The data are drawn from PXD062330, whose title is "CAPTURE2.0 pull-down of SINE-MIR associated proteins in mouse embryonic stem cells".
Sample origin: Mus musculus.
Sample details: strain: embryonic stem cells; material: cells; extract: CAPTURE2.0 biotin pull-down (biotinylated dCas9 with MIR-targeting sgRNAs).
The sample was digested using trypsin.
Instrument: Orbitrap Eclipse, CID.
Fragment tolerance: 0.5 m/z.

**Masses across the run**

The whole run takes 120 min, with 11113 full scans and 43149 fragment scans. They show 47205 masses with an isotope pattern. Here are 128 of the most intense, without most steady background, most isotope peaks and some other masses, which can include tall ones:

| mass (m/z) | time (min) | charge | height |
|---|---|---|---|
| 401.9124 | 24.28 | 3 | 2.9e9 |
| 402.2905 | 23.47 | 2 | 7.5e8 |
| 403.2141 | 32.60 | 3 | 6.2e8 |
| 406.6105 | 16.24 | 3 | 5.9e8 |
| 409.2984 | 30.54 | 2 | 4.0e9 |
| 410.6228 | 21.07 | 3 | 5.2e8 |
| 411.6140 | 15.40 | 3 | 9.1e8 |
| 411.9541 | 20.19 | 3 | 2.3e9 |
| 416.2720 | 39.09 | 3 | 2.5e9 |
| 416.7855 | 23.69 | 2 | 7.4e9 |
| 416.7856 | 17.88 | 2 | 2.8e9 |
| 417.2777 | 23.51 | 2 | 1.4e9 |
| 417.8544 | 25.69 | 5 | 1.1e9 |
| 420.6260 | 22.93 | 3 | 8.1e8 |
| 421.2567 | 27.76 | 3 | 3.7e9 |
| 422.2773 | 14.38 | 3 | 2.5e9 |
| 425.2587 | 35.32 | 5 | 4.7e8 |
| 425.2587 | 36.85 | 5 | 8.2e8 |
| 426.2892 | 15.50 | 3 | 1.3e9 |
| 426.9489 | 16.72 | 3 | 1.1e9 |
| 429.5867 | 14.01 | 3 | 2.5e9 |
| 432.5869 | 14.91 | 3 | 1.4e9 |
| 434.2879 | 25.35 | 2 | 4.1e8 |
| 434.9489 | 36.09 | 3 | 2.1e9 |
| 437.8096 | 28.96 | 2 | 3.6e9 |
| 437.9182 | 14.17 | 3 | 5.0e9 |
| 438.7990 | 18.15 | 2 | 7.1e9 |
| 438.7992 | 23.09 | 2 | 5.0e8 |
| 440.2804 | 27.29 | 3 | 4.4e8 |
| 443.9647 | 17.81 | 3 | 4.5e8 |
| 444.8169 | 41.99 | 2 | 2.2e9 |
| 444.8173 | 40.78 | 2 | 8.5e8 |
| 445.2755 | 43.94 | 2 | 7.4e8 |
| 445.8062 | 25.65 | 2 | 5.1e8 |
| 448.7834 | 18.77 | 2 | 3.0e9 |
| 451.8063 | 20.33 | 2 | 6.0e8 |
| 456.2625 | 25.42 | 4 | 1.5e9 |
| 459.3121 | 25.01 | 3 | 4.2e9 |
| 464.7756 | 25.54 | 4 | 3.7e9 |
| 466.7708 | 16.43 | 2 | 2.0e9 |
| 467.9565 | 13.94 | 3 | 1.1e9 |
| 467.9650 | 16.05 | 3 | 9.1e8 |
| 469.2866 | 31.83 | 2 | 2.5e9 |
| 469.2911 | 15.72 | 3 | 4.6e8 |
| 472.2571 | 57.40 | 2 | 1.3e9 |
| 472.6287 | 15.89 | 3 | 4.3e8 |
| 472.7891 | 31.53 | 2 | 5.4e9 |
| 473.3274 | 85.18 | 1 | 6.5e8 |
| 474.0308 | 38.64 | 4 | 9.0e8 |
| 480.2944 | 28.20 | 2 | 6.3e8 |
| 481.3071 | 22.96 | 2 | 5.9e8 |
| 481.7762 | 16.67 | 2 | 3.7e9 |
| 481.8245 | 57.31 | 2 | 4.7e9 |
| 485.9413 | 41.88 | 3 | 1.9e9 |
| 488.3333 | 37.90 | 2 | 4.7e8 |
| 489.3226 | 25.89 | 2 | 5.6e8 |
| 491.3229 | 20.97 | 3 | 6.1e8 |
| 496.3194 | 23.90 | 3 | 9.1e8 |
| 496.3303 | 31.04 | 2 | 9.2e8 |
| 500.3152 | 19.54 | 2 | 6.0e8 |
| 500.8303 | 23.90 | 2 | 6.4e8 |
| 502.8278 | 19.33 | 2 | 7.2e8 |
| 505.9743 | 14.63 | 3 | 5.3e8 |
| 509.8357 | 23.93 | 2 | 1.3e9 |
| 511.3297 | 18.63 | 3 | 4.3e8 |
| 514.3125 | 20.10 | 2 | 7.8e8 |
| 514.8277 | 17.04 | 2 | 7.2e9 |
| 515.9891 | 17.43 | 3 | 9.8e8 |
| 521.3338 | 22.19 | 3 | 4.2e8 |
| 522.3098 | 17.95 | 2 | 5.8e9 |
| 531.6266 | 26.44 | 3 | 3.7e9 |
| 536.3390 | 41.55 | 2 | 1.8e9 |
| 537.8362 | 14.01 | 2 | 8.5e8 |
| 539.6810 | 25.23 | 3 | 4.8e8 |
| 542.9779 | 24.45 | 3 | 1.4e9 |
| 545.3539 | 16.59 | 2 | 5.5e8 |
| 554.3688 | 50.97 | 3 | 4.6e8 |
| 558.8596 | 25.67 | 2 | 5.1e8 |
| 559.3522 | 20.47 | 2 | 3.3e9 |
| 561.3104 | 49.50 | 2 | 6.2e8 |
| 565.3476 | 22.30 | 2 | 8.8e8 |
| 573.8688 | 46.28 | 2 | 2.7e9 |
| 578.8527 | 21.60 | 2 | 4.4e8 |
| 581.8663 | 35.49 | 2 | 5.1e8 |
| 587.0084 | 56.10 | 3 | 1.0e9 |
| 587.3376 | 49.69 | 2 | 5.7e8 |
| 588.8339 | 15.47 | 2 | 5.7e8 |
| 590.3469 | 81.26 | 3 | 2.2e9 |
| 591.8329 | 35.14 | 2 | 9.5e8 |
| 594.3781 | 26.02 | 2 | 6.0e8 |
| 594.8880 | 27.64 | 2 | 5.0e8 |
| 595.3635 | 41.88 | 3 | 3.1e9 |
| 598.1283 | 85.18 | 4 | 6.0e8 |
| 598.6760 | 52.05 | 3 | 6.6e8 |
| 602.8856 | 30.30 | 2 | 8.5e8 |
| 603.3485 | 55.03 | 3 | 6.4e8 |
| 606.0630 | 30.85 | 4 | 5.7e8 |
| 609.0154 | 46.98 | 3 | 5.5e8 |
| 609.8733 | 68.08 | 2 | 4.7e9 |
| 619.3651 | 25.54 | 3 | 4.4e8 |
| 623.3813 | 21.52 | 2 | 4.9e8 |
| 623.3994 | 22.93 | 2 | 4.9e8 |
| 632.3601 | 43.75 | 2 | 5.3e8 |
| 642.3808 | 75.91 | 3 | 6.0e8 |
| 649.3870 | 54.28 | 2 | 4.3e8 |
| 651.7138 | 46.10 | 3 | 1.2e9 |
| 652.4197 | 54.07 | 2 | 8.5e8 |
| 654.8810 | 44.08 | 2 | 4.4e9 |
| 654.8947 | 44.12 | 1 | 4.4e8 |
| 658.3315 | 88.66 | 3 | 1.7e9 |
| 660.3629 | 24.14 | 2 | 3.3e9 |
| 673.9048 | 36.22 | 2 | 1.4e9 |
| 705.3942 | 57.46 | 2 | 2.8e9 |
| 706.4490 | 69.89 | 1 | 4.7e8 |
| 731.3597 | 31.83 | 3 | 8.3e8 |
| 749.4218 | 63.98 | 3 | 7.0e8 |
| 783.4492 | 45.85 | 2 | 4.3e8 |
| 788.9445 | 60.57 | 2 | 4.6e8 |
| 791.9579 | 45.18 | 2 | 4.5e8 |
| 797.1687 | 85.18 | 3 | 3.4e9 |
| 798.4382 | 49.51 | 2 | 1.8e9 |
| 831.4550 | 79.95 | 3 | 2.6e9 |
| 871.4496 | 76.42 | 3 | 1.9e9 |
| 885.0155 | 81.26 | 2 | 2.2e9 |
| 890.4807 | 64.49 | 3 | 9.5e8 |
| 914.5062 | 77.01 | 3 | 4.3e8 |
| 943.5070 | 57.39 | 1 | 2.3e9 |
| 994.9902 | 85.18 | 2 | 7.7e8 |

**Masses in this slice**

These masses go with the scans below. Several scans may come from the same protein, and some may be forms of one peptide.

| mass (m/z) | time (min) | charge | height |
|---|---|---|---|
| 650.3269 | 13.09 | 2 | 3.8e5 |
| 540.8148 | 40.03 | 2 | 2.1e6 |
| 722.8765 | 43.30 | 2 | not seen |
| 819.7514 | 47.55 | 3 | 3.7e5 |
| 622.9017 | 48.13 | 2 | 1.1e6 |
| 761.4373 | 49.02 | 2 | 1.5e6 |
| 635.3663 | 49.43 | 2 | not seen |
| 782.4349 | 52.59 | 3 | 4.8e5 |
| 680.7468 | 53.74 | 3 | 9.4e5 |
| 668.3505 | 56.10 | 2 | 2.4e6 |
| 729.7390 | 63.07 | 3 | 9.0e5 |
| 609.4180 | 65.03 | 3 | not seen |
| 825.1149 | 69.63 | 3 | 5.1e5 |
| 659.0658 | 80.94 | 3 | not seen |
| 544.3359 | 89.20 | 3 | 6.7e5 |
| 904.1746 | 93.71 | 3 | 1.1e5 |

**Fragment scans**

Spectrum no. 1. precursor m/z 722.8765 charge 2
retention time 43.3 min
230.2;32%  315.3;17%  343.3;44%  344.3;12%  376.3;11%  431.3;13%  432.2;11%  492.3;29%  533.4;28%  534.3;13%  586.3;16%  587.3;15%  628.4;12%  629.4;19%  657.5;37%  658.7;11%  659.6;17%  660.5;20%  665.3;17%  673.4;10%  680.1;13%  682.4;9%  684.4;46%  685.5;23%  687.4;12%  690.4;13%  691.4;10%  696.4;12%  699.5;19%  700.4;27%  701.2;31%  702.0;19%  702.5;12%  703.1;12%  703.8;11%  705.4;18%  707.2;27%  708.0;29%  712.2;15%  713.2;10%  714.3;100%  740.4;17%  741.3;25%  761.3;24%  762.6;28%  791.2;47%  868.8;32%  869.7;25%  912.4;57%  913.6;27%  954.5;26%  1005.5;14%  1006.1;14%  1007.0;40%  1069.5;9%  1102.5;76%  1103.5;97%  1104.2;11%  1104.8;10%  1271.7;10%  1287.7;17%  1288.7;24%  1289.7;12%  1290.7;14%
Best candidate: (tmt)-IPEDLDETAGR
Confidence in the match: very likely, 90%
Protein: MORC family CW-type zinc finger protein 3 (Morc3, F7BJB9)
Peaks accounted for:
230.2;32% [?]  315.3;17% [a_1]  343.3;44% [b_1]  344.3;12% [?]  376.3;11% [?]  431.3;13% [?]  432.2;11% [?]  492.3;29% [?]  533.4;28% [y_5]  534.3;13% [y_5 isotope]  586.3;16% [?]  587.3;15% [?]  628.4;12% [?]  629.4;19% [?]  657.5;37% [?]  658.7;11% [?]  659.6;17% [?]  660.5;20% [?]  665.3;17% [?]  673.4;10% [?]  680.1;13% [?]  682.4;9% [?]  684.4;46% [b_4]  685.5;23% [b_4 isotope]  687.4;12% [?]  690.4;13% [?]  691.4;10% [?]  696.4;12% [?]  699.5;19% [?]  700.4;27% [?]  701.2;31% [?]  702.0;19% [?]  702.5;12% [?]  703.1;12% [?]  703.8;11% [?]  705.4;18% [?]  707.2;27% [?]  708.0;29% [?]  712.2;15% [?]  713.2;10% [?]  714.3;100% [parent-H2O++]  740.4;17% [?]  741.3;25% [?]  761.3;24% [y_7]  762.6;28% [?]  791.2;47% [?]  868.8;32% [?]  869.7;25% [?]  912.4;57% [b_6]  913.6;27% [?]  954.5;26% [?]  1005.5;14% [y_9]  1006.1;14% [?]  1007.0;40% [?]  1069.5;9% [?]  1102.5;76% [y_10]  1103.5;97% [?]  1104.2;11% [?]  1104.8;10% [?]  1271.7;10% [?]  1287.7;17% [?]  1288.7;24% [?]  1289.7;12% [?]  1290.7;14% [?]

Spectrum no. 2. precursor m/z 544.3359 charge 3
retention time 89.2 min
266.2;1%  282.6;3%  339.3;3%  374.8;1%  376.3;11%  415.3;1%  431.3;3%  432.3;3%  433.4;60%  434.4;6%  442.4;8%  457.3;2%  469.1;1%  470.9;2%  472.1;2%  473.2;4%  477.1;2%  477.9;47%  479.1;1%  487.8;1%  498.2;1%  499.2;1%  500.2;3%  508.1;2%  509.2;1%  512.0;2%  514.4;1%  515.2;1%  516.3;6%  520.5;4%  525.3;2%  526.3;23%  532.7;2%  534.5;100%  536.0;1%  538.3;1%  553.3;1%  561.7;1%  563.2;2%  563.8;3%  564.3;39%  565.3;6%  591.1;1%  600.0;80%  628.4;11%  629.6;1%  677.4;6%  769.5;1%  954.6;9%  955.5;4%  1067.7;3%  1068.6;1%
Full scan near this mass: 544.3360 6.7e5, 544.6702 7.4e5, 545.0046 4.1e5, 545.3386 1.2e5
Best candidate: (tmt)-LLAELNAIMGK(tmt)
Confidence in the match: near certain, 99%
Protein: MORC family CW-type zinc finger protein 3 (Morc3, F7BJB9)
Peaks accounted for:
266.2;1% [?]  282.6;3% [y_3++]  339.3;3% [y_4++]  374.8;1% [?]  376.3;11% [y_1]  415.3;1% [?]  431.3;3% [?]  432.3;3% [?]  433.4;60% [y_2]  434.4;6% [y_2 isotope]  442.4;8% [b_6++]  457.3;2% [?]  469.1;1% [?]  470.9;2% [?]  472.1;2% [?]  473.2;4% [?]  477.1;2% [?]  477.9;47% [b_7++]  479.1;1% [?]  487.8;1% [?]  498.2;1% [?]  499.2;1% [?]  500.2;3% [?]  508.1;2% [?]  509.2;1% [?]  512.0;2% [?]  514.4;1% [?]  515.2;1% [?]  516.3;6% [?]  520.5;4% [?]  525.3;2% [b_8-H2O++]  526.3;23% [b_8-NH3++]  532.7;2% [?]  534.5;100% [b_8++]  536.0;1% [?]  538.3;1% [?]  553.3;1% [?]  561.7;1% [?]  563.2;2% [?]  563.8;3% [?]  564.3;39% [y_3]  565.3;6% [y_3 isotope]  591.1;1% [?]  600.0;80% [b_9++]  628.4;11% [b_10++ or a_4]  629.6;1% [?]  677.4;6% [y_4]  769.5;1% [b_5]  954.6;9% [b_7]  955.5;4% [b_7 isotope]  1067.7;3% [b_8]  1068.6;1% [b_8 isotope]

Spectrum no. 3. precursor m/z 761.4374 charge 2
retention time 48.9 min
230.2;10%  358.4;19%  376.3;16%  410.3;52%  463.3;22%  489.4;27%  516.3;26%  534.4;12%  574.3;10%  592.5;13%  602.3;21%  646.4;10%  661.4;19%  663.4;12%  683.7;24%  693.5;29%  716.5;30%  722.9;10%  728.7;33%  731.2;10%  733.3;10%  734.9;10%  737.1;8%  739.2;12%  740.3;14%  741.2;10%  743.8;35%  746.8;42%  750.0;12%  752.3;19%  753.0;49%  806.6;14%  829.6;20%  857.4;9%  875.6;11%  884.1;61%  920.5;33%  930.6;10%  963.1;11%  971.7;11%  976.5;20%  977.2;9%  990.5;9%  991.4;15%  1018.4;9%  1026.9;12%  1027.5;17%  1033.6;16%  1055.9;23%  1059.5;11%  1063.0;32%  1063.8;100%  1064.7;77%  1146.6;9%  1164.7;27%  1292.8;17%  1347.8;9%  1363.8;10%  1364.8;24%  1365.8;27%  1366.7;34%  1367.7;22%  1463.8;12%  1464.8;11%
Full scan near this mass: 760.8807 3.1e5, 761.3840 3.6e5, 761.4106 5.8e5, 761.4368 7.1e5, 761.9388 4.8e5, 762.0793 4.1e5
Best candidate: (tmt)-QMINLTESK(tmt)
Confidence in the match: near certain, 99%
Protein: MORC family CW-type zinc finger protein 3 (Morc3, F7BJB9)
Peaks accounted for:
230.2;10% [?]  358.4;19% [b_1]  376.3;16% [y_1]  410.3;52% [?]  463.3;22% [y_2]  489.4;27% [b_2]  516.3;26% [?]  534.4;12% [?]  574.3;10% [a_3 or y_3-H2O]  592.5;13% [y_3]  602.3;21% [b_3]  646.4;10% [?]  661.4;19% [?]  663.4;12% [?]  683.7;24% [?]  693.5;29% [y_4]  716.5;30% [b_4]  722.9;10% [?]  728.7;33% [?]  731.2;10% [?]  733.3;10% [?]  734.9;10% [?]  737.1;8% [?]  739.2;12% [?]  740.3;14% [?]  741.2;10% [?]  743.8;35% [?]  746.8;42% [?]  750.0;12% [?]  752.3;19% [parent-H2O++]  753.0;49% [?]  806.6;14% [y_5]  829.6;20% [b_5]  857.4;9% [?]  875.6;11% [?]  884.1;61% [?]  920.5;33% [y_6]  930.6;10% [b_6]  963.1;11% [?]  971.7;11% [?]  976.5;20% [?]  977.2;9% [?]  990.5;9% [?]  991.4;15% [?]  1018.4;9% [?]  1026.9;12% [?]  1027.5;17% [?]  1033.6;16% [y_7]  1055.9;23% [?]  1059.5;11% [b_7]  1063.0;32% [?]  1063.8;100% [?]  1064.7;77% [?]  1146.6;9% [b_8]  1164.7;27% [y_8]  1292.8;17% [?]  1347.8;9% [?]  1363.8;10% [?]  1364.8;24% [?]  1365.8;27% [?]  1366.7;34% [?]  1367.7;22% [?]  1463.8;12% [?]  1464.8;11% [?]

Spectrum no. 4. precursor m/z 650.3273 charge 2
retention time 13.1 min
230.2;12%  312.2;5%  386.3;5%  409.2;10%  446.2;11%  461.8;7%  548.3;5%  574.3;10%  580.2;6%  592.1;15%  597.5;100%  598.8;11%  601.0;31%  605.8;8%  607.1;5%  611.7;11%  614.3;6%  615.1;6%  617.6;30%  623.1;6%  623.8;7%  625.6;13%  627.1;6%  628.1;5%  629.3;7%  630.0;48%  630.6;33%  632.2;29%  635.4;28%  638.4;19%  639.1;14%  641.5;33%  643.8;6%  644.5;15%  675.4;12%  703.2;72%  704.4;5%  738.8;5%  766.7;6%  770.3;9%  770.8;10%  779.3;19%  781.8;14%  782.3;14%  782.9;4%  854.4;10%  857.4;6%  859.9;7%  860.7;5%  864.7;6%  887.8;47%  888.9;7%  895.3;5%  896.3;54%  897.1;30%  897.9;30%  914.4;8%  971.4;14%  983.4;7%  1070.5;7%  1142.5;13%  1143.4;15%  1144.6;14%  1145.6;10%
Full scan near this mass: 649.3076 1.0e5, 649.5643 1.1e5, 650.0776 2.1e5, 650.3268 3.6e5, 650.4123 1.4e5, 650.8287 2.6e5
Best candidate: (tmt)-SEQEPGGGPGR
Confidence in the match: near certain, 99%
Protein: Bromodomain-containing protein 1 (Brd1, G5E8P1)
Peaks accounted for:
230.2;12% [?]  312.2;5% [?]  386.3;5% [y_4]  409.2;10% [?]  446.2;11% [b_2]  461.8;7% [?]  548.3;5% [?]  574.3;10% [b_3]  580.2;6% [y_7-NH3]  592.1;15% [?]  597.5;100% [y_7]  598.8;11% [?]  601.0;31% [?]  605.8;8% [?]  607.1;5% [?]  611.7;11% [?]  614.3;6% [?]  615.1;6% [?]  617.6;30% [?]  623.1;6% [?]  623.8;7% [?]  625.6;13% [?]  627.1;6% [?]  628.1;5% [?]  629.3;7% [?]  630.0;48% [?]  630.6;33% [?]  632.2;29% [?]  635.4;28% [?]  638.4;19% [?]  639.1;14% [?]  641.5;33% [parent-H2O++]  643.8;6% [?]  644.5;15% [?]  675.4;12% [a_4]  703.2;72% [b_4]  704.4;5% [b_4 isotope]  738.8;5% [?]  766.7;6% [?]  770.3;9% [?]  770.8;10% [?]  779.3;19% [?]  781.8;14% [?]  782.3;14% [b_5-H2O]  782.9;4% [?]  854.4;10% [y_9]  857.4;6% [b_6]  859.9;7% [?]  860.7;5% [?]  864.7;6% [?]  887.8;47% [?]  888.9;7% [?]  895.3;5% [?]  896.3;54% [b_7-H2O]  897.1;30% [?]  897.9;30% [?]  914.4;8% [b_7]  971.4;14% [b_8]  983.4;7% [y_10]  1070.5;7% [?]  1142.5;13% [?]  1143.4;15% [?]  1144.6;14% [?]  1145.6;10% [?]

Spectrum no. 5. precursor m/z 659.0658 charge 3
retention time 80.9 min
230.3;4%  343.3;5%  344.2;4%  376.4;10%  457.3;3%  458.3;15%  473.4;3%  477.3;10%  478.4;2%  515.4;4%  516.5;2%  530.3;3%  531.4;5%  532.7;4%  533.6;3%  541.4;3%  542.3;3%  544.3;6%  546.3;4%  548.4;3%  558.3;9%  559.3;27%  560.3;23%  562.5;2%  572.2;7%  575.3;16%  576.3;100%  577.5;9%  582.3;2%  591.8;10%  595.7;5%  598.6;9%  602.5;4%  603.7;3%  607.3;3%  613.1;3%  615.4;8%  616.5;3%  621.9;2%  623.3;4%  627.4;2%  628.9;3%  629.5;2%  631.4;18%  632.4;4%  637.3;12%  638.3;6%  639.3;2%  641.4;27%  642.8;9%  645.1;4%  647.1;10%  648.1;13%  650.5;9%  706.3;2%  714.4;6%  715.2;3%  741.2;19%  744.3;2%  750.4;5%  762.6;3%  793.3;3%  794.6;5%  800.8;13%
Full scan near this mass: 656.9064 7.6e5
Best candidate: none found

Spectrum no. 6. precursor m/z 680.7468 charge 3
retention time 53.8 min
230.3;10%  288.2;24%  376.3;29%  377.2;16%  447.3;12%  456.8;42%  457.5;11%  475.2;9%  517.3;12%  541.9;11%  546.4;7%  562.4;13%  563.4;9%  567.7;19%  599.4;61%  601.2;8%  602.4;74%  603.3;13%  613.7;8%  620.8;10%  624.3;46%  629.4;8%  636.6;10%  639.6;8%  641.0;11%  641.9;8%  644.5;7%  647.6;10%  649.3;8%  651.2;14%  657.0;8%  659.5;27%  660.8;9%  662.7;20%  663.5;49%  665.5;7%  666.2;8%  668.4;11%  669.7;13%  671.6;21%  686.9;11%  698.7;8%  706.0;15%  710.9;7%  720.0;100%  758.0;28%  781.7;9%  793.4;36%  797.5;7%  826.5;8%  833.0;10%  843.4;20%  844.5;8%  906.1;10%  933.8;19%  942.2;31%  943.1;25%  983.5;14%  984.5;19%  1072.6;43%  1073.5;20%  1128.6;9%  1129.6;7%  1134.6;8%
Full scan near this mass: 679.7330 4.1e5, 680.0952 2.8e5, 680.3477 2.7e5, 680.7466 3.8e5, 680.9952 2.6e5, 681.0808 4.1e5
Best candidate: (tmt)-K(tmt)LPDGIDQLPEK(tmt)
Confidence in the match: near certain, 99%
Protein: MORC family CW-type zinc finger protein 3 (Morc3, F7BJB9)
Peaks accounted for:
230.3;10% [?]  288.2;24% [?]  376.3;29% [y_1]  377.2;16% [?]  447.3;12% [?]  456.8;42% [b_4++]  457.5;11% [?]  475.2;9% [?]  517.3;12% [?]  541.9;11% [b_6++]  546.4;7% [?]  562.4;13% [?]  563.4;9% [?]  567.7;19% [?]  599.4;61% [b_7++]  601.2;8% [?]  602.4;74% [y_3]  603.3;13% [y_3 isotope]  613.7;8% [?]  620.8;10% [?]  624.3;46% [?]  629.4;8% [?]  636.6;10% [?]  639.6;8% [?]  641.0;11% [?]  641.9;8% [?]  644.5;7% [?]  647.6;10% [?]  649.3;8% [?]  651.2;14% [?]  657.0;8% [?]  659.5;27% [?]  660.8;9% [?]  662.7;20% [?]  663.5;49% [b_8++]  665.5;7% [?]  666.2;8% [?]  668.4;11% [?]  669.7;13% [?]  671.6;21% [?]  686.9;11% [?]  698.7;8% [?]  706.0;15% [?]  710.9;7% [b_9-H2O++]  720.0;100% [b_9++]  758.0;28% [?]  781.7;9% [?]  793.4;36% [?]  797.5;7% [b_3]  826.5;8% [y_5-NH3]  833.0;10% [b_11++]  843.4;20% [y_5]  844.5;8% [y_5 isotope]  906.1;10% [?]  933.8;19% [?]  942.2;31% [?]  943.1;25% [?]  983.5;14% [?]  984.5;19% [?]  1072.6;43% [?]  1073.5;20% [?]  1128.6;9% [y_8]  1129.6;7% [y_8 isotope]  1134.6;8% [?]

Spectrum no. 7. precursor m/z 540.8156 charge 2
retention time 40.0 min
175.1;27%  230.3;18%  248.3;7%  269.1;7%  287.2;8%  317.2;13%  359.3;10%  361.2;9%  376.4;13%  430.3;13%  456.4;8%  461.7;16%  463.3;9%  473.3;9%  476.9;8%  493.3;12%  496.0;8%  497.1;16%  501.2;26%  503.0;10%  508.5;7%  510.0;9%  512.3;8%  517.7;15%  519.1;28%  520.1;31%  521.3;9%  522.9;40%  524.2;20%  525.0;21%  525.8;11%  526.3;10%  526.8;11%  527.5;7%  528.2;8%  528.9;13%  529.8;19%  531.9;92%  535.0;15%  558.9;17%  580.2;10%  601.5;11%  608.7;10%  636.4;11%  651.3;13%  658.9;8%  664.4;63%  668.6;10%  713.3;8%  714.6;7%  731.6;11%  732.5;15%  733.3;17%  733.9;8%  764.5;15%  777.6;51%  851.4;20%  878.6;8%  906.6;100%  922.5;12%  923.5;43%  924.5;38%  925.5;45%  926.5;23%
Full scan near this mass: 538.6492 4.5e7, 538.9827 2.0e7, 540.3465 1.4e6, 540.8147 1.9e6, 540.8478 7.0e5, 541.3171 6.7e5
Best candidate: (tmt)-SLAYIER
Confidence in the match: near certain, 98%
Protein: MORC family CW-type zinc finger protein 3 (Morc3, F7BJB9)
Peaks accounted for:
175.1;27% [y_1]  230.3;18% [?]  248.3;7% [?]  269.1;7% [?]  287.2;8% [y_2-NH3]  317.2;13% [b_1]  359.3;10% [?]  361.2;9% [?]  376.4;13% [?]  430.3;13% [b_2]  456.4;8% [?]  461.7;16% [?]  463.3;9% [?]  473.3;9% [a_3]  476.9;8% [?]  493.3;12% [?]  496.0;8% [?]  497.1;16% [?]  501.2;26% [b_3]  503.0;10% [?]  508.5;7% [?]  510.0;9% [?]  512.3;8% [?]  517.7;15% [?]  519.1;28% [?]  520.1;31% [?]  521.3;9% [?]  522.9;40% [?]  524.2;20% [?]  525.0;21% [?]  525.8;11% [?]  526.3;10% [?]  526.8;11% [?]  527.5;7% [?]  528.2;8% [?]  528.9;13% [?]  529.8;19% [?]  531.9;92% [parent-H2O++]  535.0;15% [?]  558.9;17% [?]  580.2;10% [y_4]  601.5;11% [?]  608.7;10% [?]  636.4;11% [?]  651.3;13% [y_5]  658.9;8% [?]  664.4;63% [b_4]  668.6;10% [?]  713.3;8% [?]  714.6;7% [?]  731.6;11% [?]  732.5;15% [?]  733.3;17% [?]  733.9;8% [?]  764.5;15% [y_6]  777.6;51% [b_5]  851.4;20% [?]  878.6;8% [?]  906.6;100% [b_6]  922.5;12% [?]  923.5;43% [?]  924.5;38% [?]  925.5;45% [?]  926.5;23% [?]

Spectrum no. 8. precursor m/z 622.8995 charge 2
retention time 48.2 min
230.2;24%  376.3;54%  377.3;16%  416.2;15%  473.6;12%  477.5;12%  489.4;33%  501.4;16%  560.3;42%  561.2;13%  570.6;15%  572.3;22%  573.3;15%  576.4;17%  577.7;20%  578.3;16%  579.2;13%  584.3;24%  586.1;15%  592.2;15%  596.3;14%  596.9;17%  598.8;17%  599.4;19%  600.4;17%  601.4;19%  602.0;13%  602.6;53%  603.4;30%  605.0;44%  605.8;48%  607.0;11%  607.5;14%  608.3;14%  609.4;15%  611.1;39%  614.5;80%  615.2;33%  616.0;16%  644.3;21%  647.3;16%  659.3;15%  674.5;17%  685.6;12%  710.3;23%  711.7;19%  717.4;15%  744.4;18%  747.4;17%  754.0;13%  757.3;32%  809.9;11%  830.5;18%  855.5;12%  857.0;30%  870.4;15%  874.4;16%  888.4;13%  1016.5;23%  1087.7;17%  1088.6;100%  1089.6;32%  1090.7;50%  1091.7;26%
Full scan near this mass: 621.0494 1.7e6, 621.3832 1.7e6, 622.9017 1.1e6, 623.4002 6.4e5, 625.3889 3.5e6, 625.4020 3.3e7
Best candidate: (tmt)-AAEALALK(tmt)
Confidence in the match: very likely, 95%
Protein: DBF4-type zinc finger-containing protein 2 homolog (Zdbf2, Q5SS00)
Peaks accounted for:
230.2;24% [?]  376.3;54% [y_1]  377.3;16% [y_1 isotope]  416.2;15% [?]  473.6;12% [?]  477.5;12% [?]  489.4;33% [y_2]  501.4;16% [b_3]  560.3;42% [y_3]  561.2;13% [y_3 isotope]  570.6;15% [?]  572.3;22% [b_4]  573.3;15% [?]  576.4;17% [?]  577.7;20% [?]  578.3;16% [?]  579.2;13% [?]  584.3;24% [?]  586.1;15% [?]  592.2;15% [?]  596.3;14% [?]  596.9;17% [?]  598.8;17% [?]  599.4;19% [?]  600.4;17% [?]  601.4;19% [?]  602.0;13% [?]  602.6;53% [?]  603.4;30% [?]  605.0;44% [?]  605.8;48% [?]  607.0;11% [?]  607.5;14% [?]  608.3;14% [?]  609.4;15% [?]  611.1;39% [?]  614.5;80% [?]  615.2;33% [?]  616.0;16% [?]  644.3;21% [?]  647.3;16% [?]  659.3;15% [?]  674.5;17% [?]  685.6;12% [b_5]  710.3;23% [?]  711.7;19% [?]  717.4;15% [?]  744.4;18% [y_5]  747.4;17% [?]  754.0;13% [?]  757.3;32% [?]  809.9;11% [?]  830.5;18% [?]  855.5;12% [y_6-H2O]  857.0;30% [?]  870.4;15% [?]  874.4;16% [?]  888.4;13% [?]  1016.5;23% [?]  1087.7;17% [?]  1088.6;100% [?]  1089.6;32% [?]  1090.7;50% [?]  1091.7;26% [?]

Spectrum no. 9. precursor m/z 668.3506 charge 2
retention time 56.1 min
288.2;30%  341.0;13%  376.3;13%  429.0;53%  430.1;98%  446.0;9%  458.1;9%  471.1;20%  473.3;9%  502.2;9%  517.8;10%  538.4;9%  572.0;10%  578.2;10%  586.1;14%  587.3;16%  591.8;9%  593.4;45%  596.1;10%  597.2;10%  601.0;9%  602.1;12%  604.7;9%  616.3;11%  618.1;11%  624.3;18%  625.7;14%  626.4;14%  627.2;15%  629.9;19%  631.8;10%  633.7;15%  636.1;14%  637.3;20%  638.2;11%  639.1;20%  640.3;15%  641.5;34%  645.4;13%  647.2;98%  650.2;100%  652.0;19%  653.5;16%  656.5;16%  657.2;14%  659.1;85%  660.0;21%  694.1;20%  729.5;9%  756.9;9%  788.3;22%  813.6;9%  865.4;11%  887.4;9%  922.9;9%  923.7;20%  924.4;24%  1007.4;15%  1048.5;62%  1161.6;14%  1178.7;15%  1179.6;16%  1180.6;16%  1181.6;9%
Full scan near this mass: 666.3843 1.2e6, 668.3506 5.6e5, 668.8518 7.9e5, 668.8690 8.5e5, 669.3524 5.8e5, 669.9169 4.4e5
Best candidate: (tmt)-VEQMAMELR
Confidence in the match: very likely, 95%
Protein: Bromodomain-containing protein 1 (Brd1, G5E8P1)
Peaks accounted for:
288.2;30% [y_2]  341.0;13% [?]  376.3;13% [?]  429.0;53% [?]  430.1;98% [a_2]  446.0;9% [?]  458.1;9% [b_2]  471.1;20% [?]  473.3;9% [?]  502.2;9% [?]  517.8;10% [?]  538.4;9% [?]  572.0;10% [?]  578.2;10% [?]  586.1;14% [?]  587.3;16% [?]  591.8;9% [?]  593.4;45% [?]  596.1;10% [?]  597.2;10% [?]  601.0;9% [?]  602.1;12% [?]  604.7;9% [?]  616.3;11% [?]  618.1;11% [?]  624.3;18% [?]  625.7;14% [?]  626.4;14% [?]  627.2;15% [?]  629.9;19% [?]  631.8;10% [?]  633.7;15% [?]  636.1;14% [?]  637.3;20% [?]  638.2;11% [?]  639.1;20% [?]  640.3;15% [?]  641.5;34% [?]  645.4;13% [?]  647.2;98% [?]  650.2;100% [?]  652.0;19% [?]  653.5;16% [?]  656.5;16% [?]  657.2;14% [?]  659.1;85% [parent-H2O++]  660.0;21% [?]  694.1;20% [?]  729.5;9% [?]  756.9;9% [?]  788.3;22% [b_5]  813.6;9% [?]  865.4;11% [?]  887.4;9% [?]  922.9;9% [?]  923.7;20% [?]  924.4;24% [?]  1007.4;15% [y_8]  1048.5;62% [b_7]  1161.6;14% [b_8]  1178.7;15% [?]  1179.6;16% [?]  1180.6;16% [?]  1181.6;9% [?]

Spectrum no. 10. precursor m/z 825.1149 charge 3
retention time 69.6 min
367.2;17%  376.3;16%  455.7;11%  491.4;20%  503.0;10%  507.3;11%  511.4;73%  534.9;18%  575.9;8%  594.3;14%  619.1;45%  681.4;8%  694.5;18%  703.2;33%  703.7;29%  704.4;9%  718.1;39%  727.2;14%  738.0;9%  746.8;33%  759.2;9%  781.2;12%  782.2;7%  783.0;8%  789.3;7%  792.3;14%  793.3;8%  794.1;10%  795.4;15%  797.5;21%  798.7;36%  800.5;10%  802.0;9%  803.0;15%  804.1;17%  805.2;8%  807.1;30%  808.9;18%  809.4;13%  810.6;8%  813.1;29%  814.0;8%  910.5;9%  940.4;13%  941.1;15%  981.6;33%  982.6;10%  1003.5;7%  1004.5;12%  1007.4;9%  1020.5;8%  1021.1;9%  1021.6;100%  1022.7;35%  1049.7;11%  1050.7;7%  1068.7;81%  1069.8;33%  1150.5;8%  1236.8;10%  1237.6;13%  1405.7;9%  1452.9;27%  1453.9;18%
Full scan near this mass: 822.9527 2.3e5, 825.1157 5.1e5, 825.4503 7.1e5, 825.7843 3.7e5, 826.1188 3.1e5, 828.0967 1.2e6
Best candidate: (tmt)-IINLNLASPASEPENSSMK(tmt)
Confidence in the match: near certain, 99%
Protein: MORC family CW-type zinc finger protein 3 (Morc3, F7BJB9)
Peaks accounted for:
367.2;17% [?]  376.3;16% [y_1]  455.7;11% [?]  491.4;20% [?]  503.0;10% [?]  507.3;11% [y_2]  511.4;73% [y_7++]  534.9;18% [?]  575.9;8% [y_8++]  594.3;14% [y_3]  619.1;45% [b_10++]  681.4;8% [y_4]  694.5;18% [y_11-H2O++]  703.2;33% [y_11++]  703.7;29% [?]  704.4;9% [?]  718.1;39% [b_12-H2O++]  727.2;14% [b_12++]  738.0;9% [y_12-H2O++]  746.8;33% [y_12++]  759.2;9% [?]  781.2;12% [?]  782.2;7% [?]  783.0;8% [?]  789.3;7% [?]  792.3;14% [?]  793.3;8% [?]  794.1;10% [?]  795.4;15% [y_5]  797.5;21% [b_5]  798.7;36% [?]  800.5;10% [?]  802.0;9% [?]  803.0;15% [?]  804.1;17% [?]  805.2;8% [?]  807.1;30% [?]  808.9;18% [?]  809.4;13% [?]  810.6;8% [?]  813.1;29% [?]  814.0;8% [?]  910.5;9% [?]  940.4;13% [?]  941.1;15% [?]  981.6;33% [b_7]  982.6;10% [b_7 isotope]  1003.5;7% [y_7-H2O]  1004.5;12% [?]  1007.4;9% [?]  1020.5;8% [?]  1021.1;9% [?]  1021.6;100% [y_7]  1022.7;35% [y_7 isotope]  1049.7;11% [b_18++]  1050.7;7% [?]  1068.7;81% [b_8]  1069.8;33% [b_8 isotope]  1150.5;8% [y_8]  1236.8;10% [b_10]  1237.6;13% [y_9]  1405.7;9% [y_11]  1452.9;27% [b_12]  1453.9;18% [b_12 isotope]

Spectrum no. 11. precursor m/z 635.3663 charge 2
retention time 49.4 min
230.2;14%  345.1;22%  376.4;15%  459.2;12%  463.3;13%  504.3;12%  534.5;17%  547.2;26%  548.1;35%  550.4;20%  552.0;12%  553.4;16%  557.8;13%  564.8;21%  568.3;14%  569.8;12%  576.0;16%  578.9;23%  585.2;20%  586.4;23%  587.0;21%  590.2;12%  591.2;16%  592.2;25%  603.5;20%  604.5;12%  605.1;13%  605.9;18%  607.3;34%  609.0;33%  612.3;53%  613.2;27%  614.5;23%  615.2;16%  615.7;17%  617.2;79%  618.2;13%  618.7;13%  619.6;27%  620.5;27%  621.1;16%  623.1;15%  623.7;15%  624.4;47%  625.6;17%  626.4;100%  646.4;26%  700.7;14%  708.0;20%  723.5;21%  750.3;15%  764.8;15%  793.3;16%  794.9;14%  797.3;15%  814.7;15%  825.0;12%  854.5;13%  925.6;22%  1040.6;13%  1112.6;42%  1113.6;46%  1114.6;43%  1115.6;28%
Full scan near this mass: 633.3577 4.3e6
Best candidate: (tmt)-DAMVFTK(tmt)
Confidence in the match: near certain, 98%
Protein: MORC family CW-type zinc finger protein 3 (Morc3, F7BJB9)
Peaks accounted for:
230.2;14% [?]  345.1;22% [b_1]  376.4;15% [y_1]  459.2;12% [?]  463.3;13% [y_6++]  504.3;12% [?]  534.5;17% [?]  547.2;26% [b_3]  548.1;35% [?]  550.4;20% [?]  552.0;12% [?]  553.4;16% [?]  557.8;13% [?]  564.8;21% [?]  568.3;14% [?]  569.8;12% [?]  576.0;16% [?]  578.9;23% [?]  585.2;20% [?]  586.4;23% [?]  587.0;21% [?]  590.2;12% [?]  591.2;16% [?]  592.2;25% [?]  603.5;20% [?]  604.5;12% [?]  605.1;13% [?]  605.9;18% [?]  607.3;34% [?]  609.0;33% [?]  612.3;53% [?]  613.2;27% [?]  614.5;23% [?]  615.2;16% [?]  615.7;17% [?]  617.2;79% [?]  618.2;13% [?]  618.7;13% [?]  619.6;27% [?]  620.5;27% [?]  621.1;16% [?]  623.1;15% [?]  623.7;15% [?]  624.4;47% [y_3]  625.6;17% [y_3 isotope]  626.4;100% [parent-H2O++]  646.4;26% [b_4]  700.7;14% [?]  708.0;20% [?]  723.5;21% [y_4]  750.3;15% [?]  764.8;15% [?]  793.3;16% [b_5]  794.9;14% [?]  797.3;15% [?]  814.7;15% [?]  825.0;12% [?]  854.5;13% [y_5]  925.6;22% [y_6]  1040.6;13% [?]  1112.6;42% [?]  1113.6;46% [?]  1114.6;43% [?]  1115.6;28% [?]

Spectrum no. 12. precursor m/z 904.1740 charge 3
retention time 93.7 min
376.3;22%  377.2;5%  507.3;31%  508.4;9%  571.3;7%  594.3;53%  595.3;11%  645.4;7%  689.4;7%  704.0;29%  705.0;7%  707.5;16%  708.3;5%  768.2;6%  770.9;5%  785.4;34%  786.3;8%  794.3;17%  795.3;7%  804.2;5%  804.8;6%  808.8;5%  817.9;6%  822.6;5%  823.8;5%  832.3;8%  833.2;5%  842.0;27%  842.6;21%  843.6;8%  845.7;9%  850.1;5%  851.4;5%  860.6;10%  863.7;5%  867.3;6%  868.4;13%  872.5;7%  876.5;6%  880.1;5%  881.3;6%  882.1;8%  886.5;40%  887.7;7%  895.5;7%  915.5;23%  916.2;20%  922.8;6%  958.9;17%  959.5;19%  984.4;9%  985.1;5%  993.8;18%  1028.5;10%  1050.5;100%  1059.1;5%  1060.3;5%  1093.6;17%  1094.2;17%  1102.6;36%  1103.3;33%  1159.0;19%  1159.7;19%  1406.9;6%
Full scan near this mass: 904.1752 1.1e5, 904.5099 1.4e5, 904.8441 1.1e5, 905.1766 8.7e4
Best candidate: (tmt)-VLEPVQPDSLVYIFSSLSMK(tmt)
Confidence in the match: near certain, 99%
Protein: DBF4-type zinc finger-containing protein 2 homolog (Zdbf2, Q5SS00)
Peaks accounted for:
376.3;22% [y_1]  377.2;5% [y_1 isotope]  507.3;31% [y_2]  508.4;9% [y_2 isotope]  571.3;7% [?]  594.3;53% [y_3]  595.3;11% [y_3 isotope]  645.4;7% [b_10-H2O++]  689.4;7% [y_4-H2O]  704.0;29% [b_11++]  705.0;7% [?]  707.5;16% [y_4]  708.3;5% [y_4 isotope]  768.2;6% [?]  770.9;5% [?]  785.4;34% [b_12++]  786.3;8% [?]  794.3;17% [y_5]  795.3;7% [y_5 isotope]  804.2;5% [?]  804.8;6% [?]  808.8;5% [?]  817.9;6% [?]  822.6;5% [?]  823.8;5% [?]  832.3;8% [?]  833.2;5% [?]  842.0;27% [b_13++]  842.6;21% [?]  843.6;8% [?]  845.7;9% [?]  850.1;5% [?]  851.4;5% [?]  860.6;10% [?]  863.7;5% [?]  867.3;6% [?]  868.4;13% [?]  872.5;7% [?]  876.5;6% [?]  880.1;5% [?]  881.3;6% [y_6]  882.1;8% [?]  886.5;40% [?]  887.7;7% [?]  895.5;7% [b_6]  915.5;23% [b_14++]  916.2;20% [?]  922.8;6% [?]  958.9;17% [?]  959.5;19% [b_15++]  984.4;9% [?]  985.1;5% [?]  993.8;18% [?]  1028.5;10% [y_7]  1050.5;100% [?]  1059.1;5% [b_17++]  1060.3;5% [?]  1093.6;17% [b_18-H2O++]  1094.2;17% [?]  1102.6;36% [b_18++]  1103.3;33% [?]  1159.0;19% [b_19-H2O++]  1159.7;19% [?]  1406.9;6% [b_11]

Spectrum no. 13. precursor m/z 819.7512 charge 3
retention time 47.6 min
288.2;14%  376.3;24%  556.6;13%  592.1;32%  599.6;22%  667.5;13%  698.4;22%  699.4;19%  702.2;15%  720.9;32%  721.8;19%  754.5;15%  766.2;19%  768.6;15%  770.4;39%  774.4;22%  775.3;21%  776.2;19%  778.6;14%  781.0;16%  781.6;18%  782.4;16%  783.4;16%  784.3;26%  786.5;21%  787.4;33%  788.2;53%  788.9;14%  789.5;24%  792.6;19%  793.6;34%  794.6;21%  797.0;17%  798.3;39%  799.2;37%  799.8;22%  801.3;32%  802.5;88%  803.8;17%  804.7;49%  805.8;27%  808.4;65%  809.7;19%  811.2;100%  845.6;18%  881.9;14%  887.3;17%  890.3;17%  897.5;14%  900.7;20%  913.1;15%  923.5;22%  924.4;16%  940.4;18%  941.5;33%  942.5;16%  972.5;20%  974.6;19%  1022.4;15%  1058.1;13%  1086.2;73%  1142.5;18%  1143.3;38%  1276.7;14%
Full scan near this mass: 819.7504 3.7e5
Best candidate: (tmt)-VQETSAESVDATSHQLQELR
Confidence in the match: very likely, 90%
Protein: MORC family CW-type zinc finger protein 3 (Morc3, F7BJB9)
Peaks accounted for:
288.2;14% [y_2]  376.3;24% [?]  556.6;13% [?]  592.1;32% [y_10++]  599.6;22% [?]  667.5;13% [?]  698.4;22% [?]  699.4;19% [?]  702.2;15% [?]  720.9;32% [?]  721.8;19% [?]  754.5;15% [?]  766.2;19% [?]  768.6;15% [?]  770.4;39% [?]  774.4;22% [b_5]  775.3;21% [?]  776.2;19% [?]  778.6;14% [?]  781.0;16% [?]  781.6;18% [?]  782.4;16% [?]  783.4;16% [?]  784.3;26% [?]  786.5;21% [y_6]  787.4;33% [?]  788.2;53% [?]  788.9;14% [?]  789.5;24% [?]  792.6;19% [?]  793.6;34% [?]  794.6;21% [?]  797.0;17% [?]  798.3;39% [?]  799.2;37% [?]  799.8;22% [?]  801.3;32% [?]  802.5;88% [?]  803.8;17% [?]  804.7;49% [?]  805.8;27% [?]  808.4;65% [?]  809.7;19% [?]  811.2;100% [?]  845.6;18% [b_6]  881.9;14% [?]  887.3;17% [?]  890.3;17% [?]  897.5;14% [?]  900.7;20% [b_15++]  913.1;15% [?]  923.5;22% [y_7]  924.4;16% [?]  940.4;18% [?]  941.5;33% [?]  942.5;16% [?]  972.5;20% [?]  974.6;19% [b_7]  1022.4;15% [?]  1058.1;13% [?]  1086.2;73% [?]  1142.5;18% [b_9-H2O or b_19++]  1143.3;38% [?]  1276.7;14% [?]

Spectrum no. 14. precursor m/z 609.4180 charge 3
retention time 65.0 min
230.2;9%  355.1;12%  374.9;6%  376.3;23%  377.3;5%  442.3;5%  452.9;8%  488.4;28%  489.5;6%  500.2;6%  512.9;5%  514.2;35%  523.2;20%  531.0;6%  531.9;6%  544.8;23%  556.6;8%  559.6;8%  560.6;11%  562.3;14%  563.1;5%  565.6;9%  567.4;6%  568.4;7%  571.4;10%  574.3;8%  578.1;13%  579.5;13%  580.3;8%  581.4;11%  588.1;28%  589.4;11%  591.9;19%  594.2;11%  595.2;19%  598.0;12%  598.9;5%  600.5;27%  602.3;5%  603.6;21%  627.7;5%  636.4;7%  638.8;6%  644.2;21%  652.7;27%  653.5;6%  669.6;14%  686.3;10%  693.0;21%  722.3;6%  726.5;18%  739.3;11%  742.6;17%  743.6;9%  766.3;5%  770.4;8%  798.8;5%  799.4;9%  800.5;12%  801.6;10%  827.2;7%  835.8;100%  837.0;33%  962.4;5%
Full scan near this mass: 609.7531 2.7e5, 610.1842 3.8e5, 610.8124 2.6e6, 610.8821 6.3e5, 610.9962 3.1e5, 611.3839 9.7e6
Best candidate: (tmt)-LVLNK(tmt)PTLLK(tmt)
Confidence in the match: near certain, 99%
Protein: DBF4-type zinc finger-containing protein 2 homolog (Zdbf2, Q5SS00)
Peaks accounted for:
230.2;9% [?]  355.1;12% [?]  374.9;6% [?]  376.3;23% [y_1]  377.3;5% [y_1 isotope]  442.3;5% [b_2]  452.9;8% [?]  488.4;28% [?]  489.5;6% [?]  500.2;6% [?]  512.9;5% [?]  514.2;35% [b_5++]  523.2;20% [?]  531.0;6% [?]  531.9;6% [?]  544.8;23% [?]  556.6;8% [?]  559.6;8% [?]  560.6;11% [?]  562.3;14% [?]  563.1;5% [?]  565.6;9% [?]  567.4;6% [?]  568.4;7% [?]  571.4;10% [?]  574.3;8% [?]  578.1;13% [?]  579.5;13% [y_6++]  580.3;8% [?]  581.4;11% [?]  588.1;28% [?]  589.4;11% [?]  591.9;19% [?]  594.2;11% [?]  595.2;19% [?]  598.0;12% [?]  598.9;5% [?]  600.5;27% [?]  602.3;5% [y_3]  603.6;21% [parent-H2O+++]  627.7;5% [?]  636.4;7% [y_7++]  638.8;6% [?]  644.2;21% [?]  652.7;27% [?]  653.5;6% [?]  669.6;14% [b_8++ or b_4]  686.3;10% [?]  693.0;21% [y_8++]  722.3;6% [?]  726.5;18% [?]  739.3;11% [?]  742.6;17% [y_9++]  743.6;9% [?]  766.3;5% [?]  770.4;8% [?]  798.8;5% [?]  799.4;9% [?]  800.5;12% [y_5]  801.6;10% [?]  827.2;7% [?]  835.8;100% [?]  837.0;33% [?]  962.4;5% [?]

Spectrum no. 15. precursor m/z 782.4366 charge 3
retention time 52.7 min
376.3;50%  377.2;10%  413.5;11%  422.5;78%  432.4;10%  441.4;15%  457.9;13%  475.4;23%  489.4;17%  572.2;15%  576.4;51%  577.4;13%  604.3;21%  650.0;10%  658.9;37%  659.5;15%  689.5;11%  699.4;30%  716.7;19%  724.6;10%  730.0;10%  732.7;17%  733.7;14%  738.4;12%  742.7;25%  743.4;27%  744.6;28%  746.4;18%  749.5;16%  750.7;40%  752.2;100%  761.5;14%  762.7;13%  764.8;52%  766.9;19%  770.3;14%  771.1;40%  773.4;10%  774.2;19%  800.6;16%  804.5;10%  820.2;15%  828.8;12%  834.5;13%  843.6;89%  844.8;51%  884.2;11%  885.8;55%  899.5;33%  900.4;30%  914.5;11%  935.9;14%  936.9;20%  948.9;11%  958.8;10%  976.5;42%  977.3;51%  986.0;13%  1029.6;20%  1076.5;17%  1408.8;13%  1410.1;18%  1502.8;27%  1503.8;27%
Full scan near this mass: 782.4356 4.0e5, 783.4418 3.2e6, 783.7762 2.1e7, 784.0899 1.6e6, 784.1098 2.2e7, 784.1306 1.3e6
Best candidate: (tmt)-SDPGITVSTQTDAPGLTVK(tmt)
Confidence in the match: near certain, 99%
Protein: MORC family CW-type zinc finger protein 3 (Morc3, F7BJB9)
Peaks accounted for:
376.3;50% [y_1]  377.2;10% [y_1 isotope]  413.5;11% [?]  422.5;78% [y_6++]  432.4;10% [b_2]  441.4;15% [?]  457.9;13% [y_7++]  475.4;23% [y_2]  489.4;17% [?]  572.2;15% [?]  576.4;51% [y_3]  577.4;13% [y_3 isotope]  604.3;21% [?]  650.0;10% [b_11-H2O++]  658.9;37% [b_11++]  659.5;15% [?]  689.5;11% [y_4]  699.4;30% [b_5]  716.7;19% [b_12++]  724.6;10% [?]  730.0;10% [?]  732.7;17% [?]  733.7;14% [?]  738.4;12% [?]  742.7;25% [?]  743.4;27% [?]  744.6;28% [?]  746.4;18% [y_5]  749.5;16% [?]  750.7;40% [?]  752.2;100% [b_13++]  761.5;14% [?]  762.7;13% [?]  764.8;52% [?]  766.9;19% [?]  770.3;14% [?]  771.1;40% [?]  773.4;10% [y_13++]  774.2;19% [?]  800.6;16% [b_14++ or b_6]  804.5;10% [?]  820.2;15% [?]  828.8;12% [b_15++]  834.5;13% [?]  843.6;89% [y_6]  844.8;51% [?]  884.2;11% [?]  885.8;55% [b_16++]  899.5;33% [b_7]  900.4;30% [?]  914.5;11% [y_7]  935.9;14% [b_17++]  936.9;20% [?]  948.9;11% [?]  958.8;10% [?]  976.5;42% [b_18-H2O++]  977.3;51% [?]  986.0;13% [?]  1029.6;20% [y_8]  1076.5;17% [?]  1408.8;13% [?]  1410.1;18% [?]  1502.8;27% [b_13]  1503.8;27% [b_13 isotope]

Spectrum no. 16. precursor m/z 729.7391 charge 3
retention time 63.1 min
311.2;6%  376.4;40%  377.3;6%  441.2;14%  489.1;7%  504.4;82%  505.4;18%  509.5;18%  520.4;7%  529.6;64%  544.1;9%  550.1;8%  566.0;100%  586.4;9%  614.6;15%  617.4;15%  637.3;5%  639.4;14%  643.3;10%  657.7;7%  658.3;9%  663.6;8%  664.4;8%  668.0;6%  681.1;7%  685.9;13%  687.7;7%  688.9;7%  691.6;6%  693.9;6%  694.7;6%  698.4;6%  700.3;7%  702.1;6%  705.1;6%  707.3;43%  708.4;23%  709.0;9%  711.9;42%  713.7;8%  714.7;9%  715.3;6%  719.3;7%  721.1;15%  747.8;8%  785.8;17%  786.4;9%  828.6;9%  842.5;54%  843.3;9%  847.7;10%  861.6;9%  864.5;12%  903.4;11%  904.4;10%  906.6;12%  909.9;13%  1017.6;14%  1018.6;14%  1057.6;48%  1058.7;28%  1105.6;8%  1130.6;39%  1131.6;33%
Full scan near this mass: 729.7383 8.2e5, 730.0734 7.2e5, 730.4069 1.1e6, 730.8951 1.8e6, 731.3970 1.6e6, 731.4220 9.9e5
Best candidate: (tmt)-NAEYPVNLPVEDIQK(tmt)
Confidence in the match: near certain, 99%
Protein: MORC family CW-type zinc finger protein 3 (Morc3, F7BJB9)
Peaks accounted for:
311.2;6% [?]  376.4;40% [y_1]  377.3;6% [y_1 isotope]  441.2;14% [?]  489.1;7% [?]  504.4;82% [y_2]  505.4;18% [y_2 isotope]  509.5;18% [b_7++]  520.4;7% [y_7-H2O++]  529.6;64% [y_7++]  544.1;9% [?]  550.1;8% [?]  566.0;100% [b_8++]  586.4;9% [?]  614.6;15% [b_9++]  617.4;15% [y_3]  637.3;5% [?]  639.4;14% [?]  643.3;10% [y_9++]  657.7;7% [?]  658.3;9% [?]  663.6;8% [?]  664.4;8% [?]  668.0;6% [?]  681.1;7% [?]  685.9;13% [?]  687.7;7% [?]  688.9;7% [?]  691.6;6% [?]  693.9;6% [?]  694.7;6% [?]  698.4;6% [?]  700.3;7% [?]  702.1;6% [?]  705.1;6% [?]  707.3;43% [b_4]  708.4;23% [b_4 isotope]  709.0;9% [?]  711.9;42% [?]  713.7;8% [?]  714.7;9% [?]  715.3;6% [?]  719.3;7% [?]  721.1;15% [?]  747.8;8% [?]  785.8;17% [b_12++]  786.4;9% [?]  828.6;9% [?]  842.5;54% [b_13++]  843.3;9% [?]  847.7;10% [?]  861.6;9% [y_5]  864.5;12% [?]  903.4;11% [b_6]  904.4;10% [?]  906.6;12% [b_14++]  909.9;13% [?]  1017.6;14% [b_7]  1018.6;14% [?]  1057.6;48% [y_7]  1058.7;28% [y_7 isotope]  1105.6;8% [?]  1130.6;39% [b_8]  1131.6;33% [b_8 isotope]

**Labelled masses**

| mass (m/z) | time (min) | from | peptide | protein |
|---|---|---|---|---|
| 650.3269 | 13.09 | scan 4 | (tmt)-SEQEPGGGPGR | Brd1 |
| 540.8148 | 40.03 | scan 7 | (tmt)-SLAYIER | Morc3 |
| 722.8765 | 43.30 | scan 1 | (tmt)-IPEDLDETAGR | Morc3 |
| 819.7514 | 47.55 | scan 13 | (tmt)-VQETSAESVDATSHQLQELR | Morc3 |
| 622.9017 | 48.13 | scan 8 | (tmt)-AAEALALK(tmt) | Zdbf2 |
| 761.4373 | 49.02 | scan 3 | (tmt)-QMINLTESK(tmt) | Morc3 |
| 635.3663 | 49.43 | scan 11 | (tmt)-DAMVFTK(tmt) | Morc3 |
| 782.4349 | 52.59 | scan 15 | (tmt)-SDPGITVSTQTDAPGLTVK(tmt) | Morc3 |
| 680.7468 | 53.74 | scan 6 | (tmt)-K(tmt)LPDGIDQLPEK(tmt) | Morc3 |
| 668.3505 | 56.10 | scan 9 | (tmt)-VEQMAMELR | Brd1 |
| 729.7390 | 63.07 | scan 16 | (tmt)-NAEYPVNLPVEDIQK(tmt) | Morc3 |
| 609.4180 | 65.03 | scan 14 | (tmt)-LVLNK(tmt)PTLLK(tmt) | Zdbf2 |
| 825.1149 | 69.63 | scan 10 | (tmt)-IINLNLASPASEPENSSMK(tmt) | Morc3 |
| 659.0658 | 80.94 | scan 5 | no label | - |
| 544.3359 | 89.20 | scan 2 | (tmt)-LLAELNAIMGK(tmt) | Morc3 |
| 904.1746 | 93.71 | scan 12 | (tmt)-VLEPVQPDSLVYIFSSLSMK(tmt) | Zdbf2 |

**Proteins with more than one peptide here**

- Scans 1, 2, 3, 6, 7, 10, 11, 13, 15 and 16: 10 peptides of MORC family CW-type zinc finger protein 3 (Morc3, F7BJB9). These scans cover residues 114-120, 155-163, 181-191, 221-231, 281-287, 390-404, 421-432, 527-545, 639-657 and 684-703 of its 942 residues.
- Scans 4 and 9: 2 peptides of Bromodomain-containing protein 1 (Brd1, G5E8P1). These scans cover residues 555-563 and 832-842 of its 1058 residues.
- Scans 8, 12 and 14: 3 peptides of DBF4-type zinc finger-containing protein 2 homolog (Zdbf2, Q5SS00). These scans cover residues 335-344, 1976-1995 and 2227-2234 of its 2493 residues.